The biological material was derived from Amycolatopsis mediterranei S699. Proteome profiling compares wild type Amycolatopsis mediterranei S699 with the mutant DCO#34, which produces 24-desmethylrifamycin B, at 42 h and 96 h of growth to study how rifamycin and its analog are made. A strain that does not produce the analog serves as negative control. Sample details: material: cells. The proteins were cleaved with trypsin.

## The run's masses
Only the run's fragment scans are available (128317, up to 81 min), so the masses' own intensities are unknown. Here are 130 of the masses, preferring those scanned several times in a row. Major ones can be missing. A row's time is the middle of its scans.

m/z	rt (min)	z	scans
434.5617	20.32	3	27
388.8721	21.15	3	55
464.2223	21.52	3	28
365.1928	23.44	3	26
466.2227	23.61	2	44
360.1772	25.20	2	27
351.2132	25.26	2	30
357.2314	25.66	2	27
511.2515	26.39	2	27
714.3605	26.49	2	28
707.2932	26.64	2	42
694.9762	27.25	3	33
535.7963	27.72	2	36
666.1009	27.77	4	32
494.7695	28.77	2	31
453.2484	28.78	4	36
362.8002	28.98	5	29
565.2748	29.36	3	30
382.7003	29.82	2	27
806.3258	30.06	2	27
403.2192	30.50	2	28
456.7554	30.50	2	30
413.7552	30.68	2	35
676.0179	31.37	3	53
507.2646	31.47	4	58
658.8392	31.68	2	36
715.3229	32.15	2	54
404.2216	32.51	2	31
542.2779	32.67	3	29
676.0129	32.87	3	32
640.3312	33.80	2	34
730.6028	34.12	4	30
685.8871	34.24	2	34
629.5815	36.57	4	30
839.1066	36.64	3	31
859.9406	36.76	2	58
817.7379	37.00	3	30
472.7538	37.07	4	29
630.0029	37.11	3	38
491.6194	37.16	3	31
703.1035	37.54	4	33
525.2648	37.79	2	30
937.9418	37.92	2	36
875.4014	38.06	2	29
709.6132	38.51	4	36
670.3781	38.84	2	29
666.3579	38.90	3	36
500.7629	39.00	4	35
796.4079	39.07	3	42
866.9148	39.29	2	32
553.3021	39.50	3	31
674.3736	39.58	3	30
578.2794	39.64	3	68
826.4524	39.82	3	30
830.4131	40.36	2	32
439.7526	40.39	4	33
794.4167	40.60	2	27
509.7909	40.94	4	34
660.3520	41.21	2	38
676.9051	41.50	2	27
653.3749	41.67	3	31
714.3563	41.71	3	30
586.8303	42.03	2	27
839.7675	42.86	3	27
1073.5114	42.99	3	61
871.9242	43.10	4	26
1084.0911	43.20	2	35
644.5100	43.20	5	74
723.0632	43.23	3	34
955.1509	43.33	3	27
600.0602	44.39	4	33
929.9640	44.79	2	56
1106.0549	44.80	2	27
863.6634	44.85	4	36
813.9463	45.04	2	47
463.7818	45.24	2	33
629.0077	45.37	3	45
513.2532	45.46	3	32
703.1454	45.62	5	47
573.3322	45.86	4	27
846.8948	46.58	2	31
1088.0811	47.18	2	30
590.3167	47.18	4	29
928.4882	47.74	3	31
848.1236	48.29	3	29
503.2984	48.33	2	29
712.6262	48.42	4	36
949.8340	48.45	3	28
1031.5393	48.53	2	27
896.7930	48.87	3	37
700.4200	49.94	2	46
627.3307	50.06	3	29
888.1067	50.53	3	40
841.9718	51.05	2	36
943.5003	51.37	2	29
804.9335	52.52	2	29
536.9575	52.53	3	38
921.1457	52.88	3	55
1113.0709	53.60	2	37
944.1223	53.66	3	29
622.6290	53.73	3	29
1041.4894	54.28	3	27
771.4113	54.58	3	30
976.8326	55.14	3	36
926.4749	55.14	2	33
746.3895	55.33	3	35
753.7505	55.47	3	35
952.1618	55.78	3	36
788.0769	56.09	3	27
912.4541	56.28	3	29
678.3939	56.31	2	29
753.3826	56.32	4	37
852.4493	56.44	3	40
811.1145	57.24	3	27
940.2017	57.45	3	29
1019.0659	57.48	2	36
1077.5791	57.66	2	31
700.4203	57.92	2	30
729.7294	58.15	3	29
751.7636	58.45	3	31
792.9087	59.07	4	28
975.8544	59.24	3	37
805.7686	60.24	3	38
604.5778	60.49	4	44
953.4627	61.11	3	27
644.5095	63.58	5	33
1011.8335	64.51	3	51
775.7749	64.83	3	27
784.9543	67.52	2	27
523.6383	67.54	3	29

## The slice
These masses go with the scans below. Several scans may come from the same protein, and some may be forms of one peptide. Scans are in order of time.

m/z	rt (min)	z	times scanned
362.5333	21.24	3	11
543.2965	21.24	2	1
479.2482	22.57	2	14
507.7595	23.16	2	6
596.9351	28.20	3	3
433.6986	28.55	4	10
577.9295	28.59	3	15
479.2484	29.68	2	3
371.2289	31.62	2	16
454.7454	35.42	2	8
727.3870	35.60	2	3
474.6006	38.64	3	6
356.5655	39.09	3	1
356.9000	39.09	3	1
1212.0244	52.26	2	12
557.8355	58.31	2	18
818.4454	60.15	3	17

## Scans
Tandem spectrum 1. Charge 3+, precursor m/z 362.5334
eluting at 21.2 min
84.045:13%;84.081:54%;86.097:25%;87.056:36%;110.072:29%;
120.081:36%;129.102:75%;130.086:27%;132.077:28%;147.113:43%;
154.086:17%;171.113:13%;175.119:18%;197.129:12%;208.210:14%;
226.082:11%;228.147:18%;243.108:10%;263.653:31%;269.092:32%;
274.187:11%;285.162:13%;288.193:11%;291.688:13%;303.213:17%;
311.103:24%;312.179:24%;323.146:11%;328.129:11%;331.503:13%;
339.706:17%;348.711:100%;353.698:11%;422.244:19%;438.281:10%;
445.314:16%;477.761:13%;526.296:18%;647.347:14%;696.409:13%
Top hit: NQFGGHAVKK, probability 99%
Assigned peaks: y7 2+ 348.711, y1-H2O 129.102, immonium K-NH3 84.081, y1 147.113, a1 87.056, immonium F 120.081, immonium H 110.072, y1-NH3 130.086, y8 2+ 422.244, y4 445.314, immonium Q-NH3 84.045, y9-NH3 2+ 477.761, y5 2+ 291.688, y7 696.409, b2-NH3 226.082, internal GGHA 323.146, b2 243.108

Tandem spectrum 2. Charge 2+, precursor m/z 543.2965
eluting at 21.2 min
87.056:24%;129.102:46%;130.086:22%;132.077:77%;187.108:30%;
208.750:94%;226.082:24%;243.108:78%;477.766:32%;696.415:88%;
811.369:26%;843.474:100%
Top hit: NQFGGHAVKK, probability 90%
Assigned peaks: y8 843.474, y7 696.415, b2 243.108, y1-H2O 129.102, y9-NH3 2+ 477.766, b8 811.369, b2-NH3 226.082, a1 87.056, y1-NH3 130.086

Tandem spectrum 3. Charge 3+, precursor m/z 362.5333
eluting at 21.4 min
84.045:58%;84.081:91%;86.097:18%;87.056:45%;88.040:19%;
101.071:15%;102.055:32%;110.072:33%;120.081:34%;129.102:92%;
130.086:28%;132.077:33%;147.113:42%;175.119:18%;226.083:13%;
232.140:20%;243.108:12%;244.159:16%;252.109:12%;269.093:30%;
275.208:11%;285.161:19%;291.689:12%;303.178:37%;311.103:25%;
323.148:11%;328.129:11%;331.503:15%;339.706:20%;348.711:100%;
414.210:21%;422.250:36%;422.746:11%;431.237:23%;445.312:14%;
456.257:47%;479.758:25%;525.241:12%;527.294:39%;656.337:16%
Same precursor as scan 1 and at about the same time. The peaks in common include scan 1's b2, y1, y4, y5 2+, y7 2+ and y8 2+.
Top hit: NQFGGHAVKK, probability 99%
Assigned peaks: y7 2+ 348.711, y1-H2O 129.102, immonium K-NH3 84.081, immonium Q-NH3 84.045, a1 87.056, y1 147.113, y8 2+ 422.250, immonium F 120.081, immonium H 110.072, y1-NH3 130.086, immonium Q 101.071, y4 445.312, b2-NH3 226.083, b2 243.108, y5 2+ 291.689, internal GGH 252.109, internal GGHA 323.148, y2 275.208
Probable co-eluting peptide: LRADAEQAGR, 3+, precursor 362.86. Ions: y1 175.119, y2 232.140, y3 303.178, y4 431.237, b4 456.257, b5 527.294, b6 656.337

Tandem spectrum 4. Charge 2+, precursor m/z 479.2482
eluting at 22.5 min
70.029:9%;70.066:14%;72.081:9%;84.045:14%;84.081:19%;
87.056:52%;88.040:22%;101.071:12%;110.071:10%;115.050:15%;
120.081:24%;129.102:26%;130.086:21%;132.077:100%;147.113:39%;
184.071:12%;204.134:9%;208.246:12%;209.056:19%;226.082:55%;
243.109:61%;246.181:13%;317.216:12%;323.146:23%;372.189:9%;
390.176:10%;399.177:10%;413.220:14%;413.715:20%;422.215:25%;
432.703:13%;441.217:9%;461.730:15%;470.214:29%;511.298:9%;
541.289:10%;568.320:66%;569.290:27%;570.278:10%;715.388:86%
Compared with scan 3, the neutral mass is about 128.10 Da lighter. Shared peaks include scan 3's b2 and y1. Moved by the same mass: that scan's y4 to 317.216 (y3 here).
Top hit: NQFGGHAVK, probability 99%
Assigned peaks: y7 715.388, y6 568.320, b2 243.109, b2-NH3 226.082, a1 87.056, y1 147.113, y1-H2O 129.102, immonium F 120.081, internal GGHA 323.146, y1-NH3 130.086, y8-NH3 2+ 413.715, immonium K-NH3 84.081, internal GG 115.050, immonium Q-NH3 84.045, y2 246.181, y3 317.216, immonium Q 101.071, internal FGGH 399.177, b3 390.176, immonium H 110.071, immonium V 72.081, y5 511.298

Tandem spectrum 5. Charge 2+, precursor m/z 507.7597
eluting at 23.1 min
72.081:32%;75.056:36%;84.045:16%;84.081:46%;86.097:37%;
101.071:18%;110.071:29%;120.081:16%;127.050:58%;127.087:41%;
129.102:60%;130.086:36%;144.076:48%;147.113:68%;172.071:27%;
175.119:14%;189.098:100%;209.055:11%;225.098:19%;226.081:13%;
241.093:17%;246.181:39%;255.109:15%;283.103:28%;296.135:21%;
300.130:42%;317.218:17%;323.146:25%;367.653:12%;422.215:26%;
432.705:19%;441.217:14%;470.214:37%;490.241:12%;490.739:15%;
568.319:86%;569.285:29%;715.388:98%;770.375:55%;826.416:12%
Relative to scan 4, the neutral mass is about 57.02 Da heavier. Shared peaks include scan 4's y1, y2, y3, y6 and y7. Shifted by that mass: scan 4's b2 to 300.130.
Top hit: [Carbamidomethyl]-NQFGGHAVK, probability 90%
Assigned peaks: y7 715.388, y6 568.319, y1 147.113, y1-H2O 129.102, a1 144.076, immonium K-NH3 84.081, b2 300.130, y2 246.181, y1-NH3 130.086, immonium V 72.081, immonium H 110.071, b2-NH3 283.103, b1 172.071, internal GGHA 323.146, immonium Q 101.071, y3 317.218, immonium F 120.081, immonium Q-NH3 84.045, y8-NH3 826.416

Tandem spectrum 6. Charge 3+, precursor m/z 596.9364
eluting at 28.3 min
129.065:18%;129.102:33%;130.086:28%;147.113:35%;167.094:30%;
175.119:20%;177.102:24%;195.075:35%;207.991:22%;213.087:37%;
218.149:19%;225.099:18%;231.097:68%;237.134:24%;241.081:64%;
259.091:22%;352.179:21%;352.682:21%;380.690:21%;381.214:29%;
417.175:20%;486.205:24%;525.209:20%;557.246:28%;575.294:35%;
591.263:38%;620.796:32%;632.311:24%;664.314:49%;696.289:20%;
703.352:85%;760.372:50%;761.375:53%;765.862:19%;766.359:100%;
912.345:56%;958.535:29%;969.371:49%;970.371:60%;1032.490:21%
Top hit: EEGFSHAGDVGAGH[Carbamidomethyl]YAK, probability 85%
Assigned peaks: y6 703.352, a2 231.097, b2-H2O 241.081, b9-H2O 912.345, y7 760.372, precursor-NH3 3+ 591.263, y4 575.294, y1 147.113, y1-H2O 129.102, y3 381.214, y1-NH3 130.086, internal AGH[Carbamidomethyl]Y 486.205, y5 632.311, b2 259.091, y7 2+ 380.690, y6 2+ 352.179, y15 2+ 765.862, y2 218.149, internal SH 225.099, internal AG 129.065

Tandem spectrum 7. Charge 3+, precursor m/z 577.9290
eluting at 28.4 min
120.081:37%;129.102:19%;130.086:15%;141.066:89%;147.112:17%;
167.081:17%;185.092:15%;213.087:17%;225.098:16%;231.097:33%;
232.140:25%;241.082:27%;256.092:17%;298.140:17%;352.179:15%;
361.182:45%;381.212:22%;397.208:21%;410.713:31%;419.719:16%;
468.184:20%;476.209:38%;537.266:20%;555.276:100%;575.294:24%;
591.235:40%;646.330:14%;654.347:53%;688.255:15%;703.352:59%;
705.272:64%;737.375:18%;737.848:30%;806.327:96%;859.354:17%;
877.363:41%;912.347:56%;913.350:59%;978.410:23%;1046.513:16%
Compared with scan 6, this peptide measures about 57.02 Da lighter. The peaks in common include scan 6's y1 and y3. Shifted by that mass, divided by the ion's charge: scan 6's y5 to 575.294, y6 to 646.330, y7 to 703.352, y7 2+ to 352.179.
Top hit: EEGFSHAGDVGAGHYAK, probability 90%
Assigned peaks: y7 703.352, b9-H2O 13C 913.350, b9-H2O 912.347, immonium F 120.081, a2 231.097, b2-H2O 241.082, y5 575.294, y3 381.212, y1-H2O 129.102, y1 147.112, y1-NH3 130.086, y7 2+ 352.179, y6 646.330

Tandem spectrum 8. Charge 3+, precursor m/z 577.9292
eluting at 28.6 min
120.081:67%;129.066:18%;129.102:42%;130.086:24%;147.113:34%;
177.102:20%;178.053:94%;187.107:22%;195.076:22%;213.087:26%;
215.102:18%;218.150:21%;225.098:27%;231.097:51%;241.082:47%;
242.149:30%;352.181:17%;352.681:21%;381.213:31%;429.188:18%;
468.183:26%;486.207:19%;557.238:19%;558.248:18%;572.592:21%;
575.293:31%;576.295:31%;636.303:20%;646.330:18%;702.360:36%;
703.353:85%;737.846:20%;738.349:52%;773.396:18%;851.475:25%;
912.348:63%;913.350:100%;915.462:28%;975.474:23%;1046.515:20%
The same precursor as scan 7 and at about the same time. The peaks in common include that scan's y1, y3, y5, y6, y7 and y7 2+.
Top hit: EEGFSHAGDVGAGHYAK, probability 90%
Assigned peaks: y7 703.353, immonium F 120.081, b9-H2O 912.348, a2 231.097, b2-H2O 241.082, y1-H2O 129.102, y1 147.113, y3 381.213, y5 575.293, y1-NH3 130.086, y2 218.150, internal GFSH 429.188, y6 646.330, y7 2+ 352.181

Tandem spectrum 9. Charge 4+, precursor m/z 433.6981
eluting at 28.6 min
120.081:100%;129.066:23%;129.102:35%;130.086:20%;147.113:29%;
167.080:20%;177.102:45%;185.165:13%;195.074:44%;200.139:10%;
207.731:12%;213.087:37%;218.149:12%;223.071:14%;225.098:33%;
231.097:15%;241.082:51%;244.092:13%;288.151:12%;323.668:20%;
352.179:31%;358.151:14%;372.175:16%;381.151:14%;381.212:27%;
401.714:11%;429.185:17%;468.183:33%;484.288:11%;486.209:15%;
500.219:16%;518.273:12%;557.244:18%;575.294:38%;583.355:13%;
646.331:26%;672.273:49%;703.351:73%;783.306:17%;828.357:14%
Same neutral mass as scan 7, in a different charge state and at about the same time. The peaks in common include scan 7's y1, y3, y5, y6, y7 and y7 2+.
Top hit: EEGFSHAGDVGAGHYAK, probability 99%
Assigned peaks: immonium F 120.081, y7 703.351, b2-H2O 241.082, y5 575.294, y1-H2O 129.102, internal SH 225.098, y7 2+ 352.179, y1 147.113, y3 381.212, y6 646.331, internal AG 129.066, y1-NH3 130.086, y6 2+ 323.668, internal GFSH 429.185, a2 231.097, internal GHY 358.151, internal HAGD 381.151, internal AGD 244.092, y2 218.149, y4 518.273, y5 2+ 288.151, y8 2+ 401.714, y2-H2O 200.139

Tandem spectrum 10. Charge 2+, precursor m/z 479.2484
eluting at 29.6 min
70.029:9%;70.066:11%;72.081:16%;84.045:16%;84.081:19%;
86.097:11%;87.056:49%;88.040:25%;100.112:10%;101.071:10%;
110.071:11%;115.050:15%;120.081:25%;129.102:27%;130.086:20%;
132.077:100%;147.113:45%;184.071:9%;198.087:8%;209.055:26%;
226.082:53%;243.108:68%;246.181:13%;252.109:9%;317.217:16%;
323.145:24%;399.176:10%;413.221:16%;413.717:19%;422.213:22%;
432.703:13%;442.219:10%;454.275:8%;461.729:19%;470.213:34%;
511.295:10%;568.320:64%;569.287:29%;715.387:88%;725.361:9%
Same precursor as scan 4, but 7 min later. Shared peaks include that scan's b2, y1, y2, y3, y5, y6 and y7.
Top hit: NQFGGHAVK, probability 99%
Assigned peaks: y7 715.387, b2 243.108, y6 568.320, b2-NH3 226.082, a1 87.056, y1 147.113, y1-H2O 129.102, immonium F 120.081, internal GGHA 323.145, y1-NH3 130.086, y8-NH3 2+ 413.717, immonium K-NH3 84.081, immonium Q-NH3 84.045, immonium V 72.081, y3 317.217, internal GG 115.050, y2 246.181, immonium H 110.071, immonium Q 101.071, internal FGGH 399.176, y5 511.295, internal GGH 252.109, y4 454.275

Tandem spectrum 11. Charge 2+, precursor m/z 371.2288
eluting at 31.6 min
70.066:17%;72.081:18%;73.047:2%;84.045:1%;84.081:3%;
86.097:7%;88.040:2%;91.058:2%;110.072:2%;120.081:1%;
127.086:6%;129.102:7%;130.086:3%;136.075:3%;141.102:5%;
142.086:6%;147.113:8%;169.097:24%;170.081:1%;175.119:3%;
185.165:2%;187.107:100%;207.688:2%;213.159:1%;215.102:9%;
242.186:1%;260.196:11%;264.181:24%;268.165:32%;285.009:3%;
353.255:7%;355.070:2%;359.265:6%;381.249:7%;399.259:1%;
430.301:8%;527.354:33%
Top hit: DVPAVIK, probability 99%
Assigned peaks: a2 187.107, y5 527.354, internal VPA 268.165, y5 2+ 264.181, internal PA 169.097, immonium V 72.081, immonium P 70.066, y2 260.196, b2 215.102, y4 430.301, y1 147.113, y1-H2O 129.102, immonium L/I 86.097, internal PAVI 381.249, y3 359.265, internal PA-CO 141.102, immonium K-NH3 84.081, y1-NH3 130.086, internal VI-CO 185.165, a1 88.040, y2-H2O 242.186, internal VI 213.159

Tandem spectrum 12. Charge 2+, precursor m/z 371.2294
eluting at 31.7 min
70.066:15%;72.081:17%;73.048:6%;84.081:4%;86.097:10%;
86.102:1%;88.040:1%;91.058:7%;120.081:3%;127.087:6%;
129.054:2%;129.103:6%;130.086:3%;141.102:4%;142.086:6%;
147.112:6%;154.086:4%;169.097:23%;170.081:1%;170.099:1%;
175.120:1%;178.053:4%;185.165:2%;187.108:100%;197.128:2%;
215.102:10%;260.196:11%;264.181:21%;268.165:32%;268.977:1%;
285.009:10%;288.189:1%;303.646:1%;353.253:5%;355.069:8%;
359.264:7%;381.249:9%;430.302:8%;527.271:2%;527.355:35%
Same precursor as scan 11 and at about the same time. Recurring here: scan 11's b2, y1, y2, y3, y4, y5 and y5 2+.
Top hit: DVPAVIK, probability 99%
Assigned peaks: a2 187.108, y5 527.355, internal VPA 268.165, internal PA 169.097, y5 2+ 264.181, immonium V 72.081, immonium P 70.066, y2 260.196, b2 215.102, immonium L/I 86.097, internal PAVI 381.249, y4 430.302, y3 359.264, y1-H2O 129.103, y1 147.112, internal PA-CO 141.102, immonium K-NH3 84.081, y1-NH3 130.086, internal VP 197.128, a1 88.040, internal PA 13C 170.099

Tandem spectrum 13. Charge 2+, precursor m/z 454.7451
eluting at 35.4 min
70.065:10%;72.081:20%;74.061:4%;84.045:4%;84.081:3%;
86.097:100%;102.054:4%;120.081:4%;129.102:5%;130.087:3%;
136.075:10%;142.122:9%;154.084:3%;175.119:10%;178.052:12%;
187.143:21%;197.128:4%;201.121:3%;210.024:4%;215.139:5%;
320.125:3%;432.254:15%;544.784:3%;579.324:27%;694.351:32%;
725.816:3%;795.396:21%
Top hit: ITDFGISR, probability 99%
Assigned peaks: immonium L/I 86.097, y6 694.351, y5 579.324, y7 795.396, a2 187.143, y4 432.254, y1 175.119, b2 215.139, b2-H2O 197.128, immonium F 120.081, immonium T 74.061, internal IS 201.121, internal DFG 320.125

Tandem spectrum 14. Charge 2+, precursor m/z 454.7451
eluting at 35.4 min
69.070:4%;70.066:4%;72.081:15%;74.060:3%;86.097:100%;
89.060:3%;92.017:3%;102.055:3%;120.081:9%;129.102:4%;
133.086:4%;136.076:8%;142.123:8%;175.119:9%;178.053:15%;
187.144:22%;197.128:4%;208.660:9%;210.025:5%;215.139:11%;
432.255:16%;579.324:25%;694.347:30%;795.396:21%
Same precursor as scan 13 and at about the same time. Shared peaks include scan 13's b2, y1, y4, y5, y6 and y7.
Top hit: ITDFGISR, probability 99%
Assigned peaks: immonium L/I 86.097, y6 694.347, y5 579.324, a2 187.144, y7 795.396, y4 432.255, b2 215.139, immonium F 120.081, y1 175.119, b2-H2O 197.128, immonium T 74.060

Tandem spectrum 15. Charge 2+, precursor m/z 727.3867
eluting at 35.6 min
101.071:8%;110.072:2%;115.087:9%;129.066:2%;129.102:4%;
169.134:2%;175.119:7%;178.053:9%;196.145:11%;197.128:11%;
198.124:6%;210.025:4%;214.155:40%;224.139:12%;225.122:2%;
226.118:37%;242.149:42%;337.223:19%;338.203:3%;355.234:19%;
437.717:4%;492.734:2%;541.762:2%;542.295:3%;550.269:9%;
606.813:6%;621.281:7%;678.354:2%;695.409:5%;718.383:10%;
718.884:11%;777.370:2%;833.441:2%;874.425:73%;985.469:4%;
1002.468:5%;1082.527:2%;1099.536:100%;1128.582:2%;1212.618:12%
Top hit: QILPQPGVSETER, probability 99%
Assigned peaks: y10 1099.536, y8 874.425, b2 242.149, a2 214.155, internal PQ 226.118, b3 355.234, b3-H2O 337.223, y11 1212.618, b2-H2O 224.139, precursor-H2O 2+ 13C 718.884, precursor-H2O 2+ 718.383, y10 2+ 550.269, a1 101.071, y1 175.119, y5 621.281, internal PQ-CO 198.124, y11 2+ 606.813, y8 2+ 437.717, b3-NH3 338.203, y7 777.370, y9-H2O 2+ 492.734, b2-NH3 225.122, y10-NH3 2+ 541.762

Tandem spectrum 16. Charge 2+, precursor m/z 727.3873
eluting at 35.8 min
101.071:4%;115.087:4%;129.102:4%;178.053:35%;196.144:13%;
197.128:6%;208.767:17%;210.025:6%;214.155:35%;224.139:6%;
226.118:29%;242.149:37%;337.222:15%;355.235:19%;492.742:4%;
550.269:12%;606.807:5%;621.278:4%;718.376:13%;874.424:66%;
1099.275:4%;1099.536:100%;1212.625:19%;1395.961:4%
Same precursor as scan 15 and at about the same time. Shared peaks include that scan's b2, b3, y5, y8, y10, y10 2+, y11 and y11 2+.
Top hit: QILPQPGVSETER, probability 90%
Assigned peaks: y10 1099.536, y8 874.424, b2 242.149, a2 214.155, internal PQ 226.118, y11 1212.625, b3 355.235, b3-H2O 337.222, precursor-H2O 2+ 718.376, y10 2+ 550.269, b2-H2O 224.139, y11 2+ 606.807, y5 621.278, a1 101.071, y9-H2O 2+ 492.742

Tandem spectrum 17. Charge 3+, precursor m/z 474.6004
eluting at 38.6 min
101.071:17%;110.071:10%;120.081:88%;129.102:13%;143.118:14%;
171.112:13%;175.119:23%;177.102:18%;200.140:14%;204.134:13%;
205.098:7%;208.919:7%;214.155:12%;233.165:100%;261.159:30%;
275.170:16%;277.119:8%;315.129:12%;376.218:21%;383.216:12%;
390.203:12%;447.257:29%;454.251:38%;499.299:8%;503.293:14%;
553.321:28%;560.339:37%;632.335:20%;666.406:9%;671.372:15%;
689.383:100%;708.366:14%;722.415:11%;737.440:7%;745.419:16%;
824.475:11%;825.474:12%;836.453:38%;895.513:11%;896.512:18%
Top hit: IGEQVASALVAAHR, probability 99%
Assigned peaks: y4 454.251, y5 553.321, y1 175.119, immonium Q 101.071, a2 143.118, b2 171.112, y3 383.216, y8 13C 825.474, y8 824.475, y9 895.513, immonium H 110.071, y6 666.406, y7 737.440
Probable co-eluting peptide: LFELATAGK, 2+, precursor 475.27. Ions: y2 204.134, b2 261.159, y3 275.170, y4 376.218, b3 390.203, y5 447.257, y6 560.339, y7 689.383, y8 836.453

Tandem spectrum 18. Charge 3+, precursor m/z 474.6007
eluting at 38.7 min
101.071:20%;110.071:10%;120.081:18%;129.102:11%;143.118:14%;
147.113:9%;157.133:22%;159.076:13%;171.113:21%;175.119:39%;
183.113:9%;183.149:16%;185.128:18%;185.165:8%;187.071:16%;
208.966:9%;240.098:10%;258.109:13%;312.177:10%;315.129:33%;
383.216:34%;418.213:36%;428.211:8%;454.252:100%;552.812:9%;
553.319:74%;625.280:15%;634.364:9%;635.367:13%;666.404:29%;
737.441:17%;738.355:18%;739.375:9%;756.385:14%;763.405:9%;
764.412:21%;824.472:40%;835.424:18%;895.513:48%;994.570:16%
Same precursor as scan 17 and at about the same time. Recurring here: that scan's y1, y3, y4, y5, y6, y7, y8 and y9.
Top hit: IGEQVASALVAAHR, probability 99%
Assigned peaks: y4 454.252, y5 553.319, y9 895.513, y8 824.472, y1 175.119, y3 383.216, internal GEQ 315.129, y6 666.404, internal AL-CO 157.133, b2 171.113, immonium Q 101.071, internal AL 185.128, y7 737.441, y10 994.570, internal GE 187.071, a2 143.118, b8 756.385, internal AS 159.076, internal EQ 258.109, immonium H 110.071, internal EQ-H2O 240.098, y2 312.177, y11-H2O 2+ 552.812, b4 428.211

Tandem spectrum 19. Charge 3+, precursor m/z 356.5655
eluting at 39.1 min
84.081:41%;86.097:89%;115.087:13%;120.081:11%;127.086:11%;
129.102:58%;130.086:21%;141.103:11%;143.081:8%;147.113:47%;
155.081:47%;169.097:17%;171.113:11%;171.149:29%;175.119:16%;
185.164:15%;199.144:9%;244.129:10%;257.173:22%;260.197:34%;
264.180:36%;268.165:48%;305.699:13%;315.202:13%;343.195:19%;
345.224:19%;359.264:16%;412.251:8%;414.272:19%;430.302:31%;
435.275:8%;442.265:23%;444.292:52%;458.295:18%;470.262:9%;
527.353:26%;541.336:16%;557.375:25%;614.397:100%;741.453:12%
Against scan 12, the neutral mass is about 326.23 Da heavier. Recurring here: that scan's y1, y2, y3, y4, y5 and y5 2+. Moved by the same mass: scan 12's b2 to 541.336 (b5 here).
Top hit: VVKDVPAVIK, probability 99%
Assigned peaks: immonium L/I 86.097, y1-H2O 129.102, internal VPA 268.165, y1 147.113, immonium K-NH3 84.081, y5 2+ 264.180, y2 260.197, y4 430.302, a2 171.149, y5 527.353, b4 442.265, y1-NH3 130.086, internal VKD 343.195, a4 414.272, b5 541.336, y3 359.264, y7 741.453, b2 199.144, y8 2+ 435.275

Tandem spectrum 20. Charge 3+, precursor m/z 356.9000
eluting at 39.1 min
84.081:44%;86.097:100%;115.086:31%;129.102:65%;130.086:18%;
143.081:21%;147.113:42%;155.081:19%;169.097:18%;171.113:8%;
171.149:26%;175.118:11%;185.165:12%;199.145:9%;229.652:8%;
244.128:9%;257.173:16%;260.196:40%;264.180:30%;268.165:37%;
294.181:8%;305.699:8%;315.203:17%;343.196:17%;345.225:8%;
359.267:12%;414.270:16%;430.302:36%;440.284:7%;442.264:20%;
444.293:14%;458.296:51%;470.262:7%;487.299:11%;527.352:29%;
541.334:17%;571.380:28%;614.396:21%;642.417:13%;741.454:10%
Top hit: VVKDVPAVIK at M+1, probability 99%
Assigned peaks: immonium L/I 86.097, y1-H2O 129.102, immonium K-NH3 84.081, y1 147.113, y2 260.196, internal VPA 268.165, y4 430.302, y5 2+ 264.180, y5 527.352, a2 171.149, b4 442.264, internal PA 169.097, y1-NH3 130.086, internal VKD 343.196, b5 541.334, a4 414.270, y3 359.267, y7 741.454, b2 199.145, internal KD 244.128, internal AV 171.113

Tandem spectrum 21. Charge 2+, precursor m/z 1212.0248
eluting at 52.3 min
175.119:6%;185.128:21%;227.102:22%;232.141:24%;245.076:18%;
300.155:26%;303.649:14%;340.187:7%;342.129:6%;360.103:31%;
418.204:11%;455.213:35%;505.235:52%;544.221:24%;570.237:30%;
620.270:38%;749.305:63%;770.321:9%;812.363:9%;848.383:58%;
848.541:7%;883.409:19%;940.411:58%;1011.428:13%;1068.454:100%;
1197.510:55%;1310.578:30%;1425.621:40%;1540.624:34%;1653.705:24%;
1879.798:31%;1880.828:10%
Top hit: ALDEDPELDDLEGYVEDSGEGR, probability 99%
Assigned peaks: y10 1068.454, y7 749.305, y17 2+ 940.411, y8 848.383, y11 1197.510, y5 505.235, y13 1425.621, y6 620.270, internal DPEL 455.213, y14 1540.624, internal DED 360.103, y17 1879.798, y12 1310.578, internal PELDD 570.237, b3 300.155, y15 1653.705, b5 544.221, y2 232.141, internal PE 227.102, b2 185.128, b8 883.409, internal DE 245.076, y9 1011.428, y4 418.204, b7 770.321, internal PEL 340.187, internal EDP 342.129, y1 175.119

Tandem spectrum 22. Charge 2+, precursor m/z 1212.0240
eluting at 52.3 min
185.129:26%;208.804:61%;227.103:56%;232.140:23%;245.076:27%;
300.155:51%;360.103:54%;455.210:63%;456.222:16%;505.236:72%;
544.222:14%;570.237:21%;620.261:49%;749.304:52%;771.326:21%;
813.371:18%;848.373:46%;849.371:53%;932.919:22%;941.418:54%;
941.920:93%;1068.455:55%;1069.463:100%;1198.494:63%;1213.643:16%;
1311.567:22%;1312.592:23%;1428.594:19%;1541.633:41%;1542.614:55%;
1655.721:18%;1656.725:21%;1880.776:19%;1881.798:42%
Same precursor as scan 21 and at about the same time. The peaks in common include that scan's b3, b5, y2, y5, y6, y7, y8 and y10.
Top hit: ALDEDPELDDLEGYVEDSGEGR, probability 90%
Assigned peaks: y5 505.236, internal DPEL 455.210, y10 1068.455, internal DED 360.103, y7 749.304, b3 300.155, y6 620.261, y8 848.373, b2 185.129, y2 232.140, internal PELDD 570.237, b15-H2O 1656.725, b5 544.222

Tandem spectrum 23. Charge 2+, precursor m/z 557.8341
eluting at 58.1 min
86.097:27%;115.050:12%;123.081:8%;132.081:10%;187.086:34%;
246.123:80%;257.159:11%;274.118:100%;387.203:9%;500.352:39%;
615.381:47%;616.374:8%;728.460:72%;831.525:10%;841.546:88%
Top hit: SWLLDLLVR, probability 99%
Assigned peaks: b2 274.118, y7 841.546, a2 246.123, y6 728.460, y5 615.381, y4 500.352, immonium L/I 86.097, y2-NH3 257.159, b3 387.203

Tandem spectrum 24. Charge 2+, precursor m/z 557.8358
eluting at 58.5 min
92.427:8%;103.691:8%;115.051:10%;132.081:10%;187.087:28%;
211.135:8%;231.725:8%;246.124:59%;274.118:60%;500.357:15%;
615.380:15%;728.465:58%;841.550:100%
The same precursor as scan 23 and at about the same time. Shared peaks include that scan's b2, y4, y5, y6 and y7.
Top hit: SWLLDLLVR, probability 99%
Assigned peaks: y7 841.550, b2 274.118, a2 246.124, y6 728.465, y4 500.357, y5 615.380

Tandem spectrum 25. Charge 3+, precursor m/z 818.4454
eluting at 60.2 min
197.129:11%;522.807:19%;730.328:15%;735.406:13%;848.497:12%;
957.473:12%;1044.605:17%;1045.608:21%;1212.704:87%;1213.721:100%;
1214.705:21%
Top hit: WTLEEAINNAVPAPVISAALFAR, probability 90%
Assigned peaks: y12 1212.704, y10 13C 1045.608, y10 2+ 522.807, y10 1044.605, b6 730.328, y7 735.406, y8 848.497, b8 957.473

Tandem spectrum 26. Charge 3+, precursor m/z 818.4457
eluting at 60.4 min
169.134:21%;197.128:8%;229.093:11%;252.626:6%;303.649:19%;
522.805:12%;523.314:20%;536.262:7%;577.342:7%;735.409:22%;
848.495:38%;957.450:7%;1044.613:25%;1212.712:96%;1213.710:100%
Same precursor as scan 25 and at about the same time. Shared peaks include that scan's y7, y8, y10, y10 2+ and y12.
Top hit: WTLEEAINNAVPAPVISAALFAR, probability 90%
Assigned peaks: y12 13C 1213.710, y12 1212.712, y8 848.495, y10 1044.613, y7 735.409, internal VP-CO 169.134, y10 2+ 522.805, internal NN 229.093, internal VP 197.128, y5 577.342, b8 957.450

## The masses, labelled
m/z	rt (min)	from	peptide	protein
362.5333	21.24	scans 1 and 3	NQFGGHAVKK	6-phosphogluconate dehydrogenase-like protein (A0A9R0NQ06)
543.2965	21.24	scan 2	NQFGGHAVKK	6-phosphogluconate dehydrogenase-like protein (A0A9R0NQ06)
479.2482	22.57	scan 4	NQFGGHAVK	6-phosphogluconate dehydrogenase-like protein (A0A9R0NQ06)
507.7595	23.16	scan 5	[Carbamidomethyl]-NQFGGHAVK	6-phosphogluconate dehydrogenase-like protein (A0A9R0NQ06)
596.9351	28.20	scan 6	EEGFSHAGDVGAGH[Carbamidomethyl]YAK	6-phosphogluconate dehydrogenase-like protein (A0A9R0NQ06)
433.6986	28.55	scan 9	EEGFSHAGDVGAGHYAK	6-phosphogluconate dehydrogenase-like protein (A0A9R0NQ06)
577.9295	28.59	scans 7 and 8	EEGFSHAGDVGAGHYAK	6-phosphogluconate dehydrogenase-like protein (A0A9R0NQ06)
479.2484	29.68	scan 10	NQFGGHAVK	6-phosphogluconate dehydrogenase-like protein (A0A9R0NQ06)
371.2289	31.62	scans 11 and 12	DVPAVIK	6-phosphogluconate dehydrogenase-like protein (A0A9R0NQ06)
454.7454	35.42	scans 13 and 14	ITDFGISR	non-specific serine/threonine protein kinase (A0A9R0NV35)
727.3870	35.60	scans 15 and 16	QILPQPGVSETER	non-specific serine/threonine protein kinase (A0A9R0NV35)
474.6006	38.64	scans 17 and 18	IGEQVASALVAAHR	non-specific serine/threonine protein kinase (A0A9R0NV35)
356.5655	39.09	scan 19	VVKDVPAVIK	6-phosphogluconate dehydrogenase-like protein (A0A9R0NQ06)
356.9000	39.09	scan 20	VVKDVPAVIK at M+1	6-phosphogluconate dehydrogenase-like protein (A0A9R0NQ06)
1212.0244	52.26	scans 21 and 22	ALDEDPELDDLEGYVEDSGEGR	6-phosphogluconate dehydrogenase-like protein (A0A9R0NQ06)
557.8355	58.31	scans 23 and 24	SWLLDLLVR	6-phosphogluconate dehydrogenase-like protein (A0A9R0NQ06)
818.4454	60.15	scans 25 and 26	WTLEEAINNAVPAPVISAALFAR	6-phosphogluconate dehydrogenase-like protein (A0A9R0NQ06)

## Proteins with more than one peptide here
- Scans 1, 2, 3, 4, 5, 6, 7, 8, 9, 10, 11, 12, 19, 20, 21, 22, 23, 24, 25 and 26: 8 peptides of 6-phosphogluconate dehydrogenase-like protein (RAM_00015, A0A9R0NQ06). These scans cover residues 150-166, 192-201, 211-264 and 283-292 of its 295 residues.
- Scans 13, 14, 15, 16, 17 and 18: 3 peptides of non-specific serine/threonine protein kinase (RAM_13485, A0A9R0NV35). These scans cover residues 20-32, 97-110 and 133-140 of its 540 residues.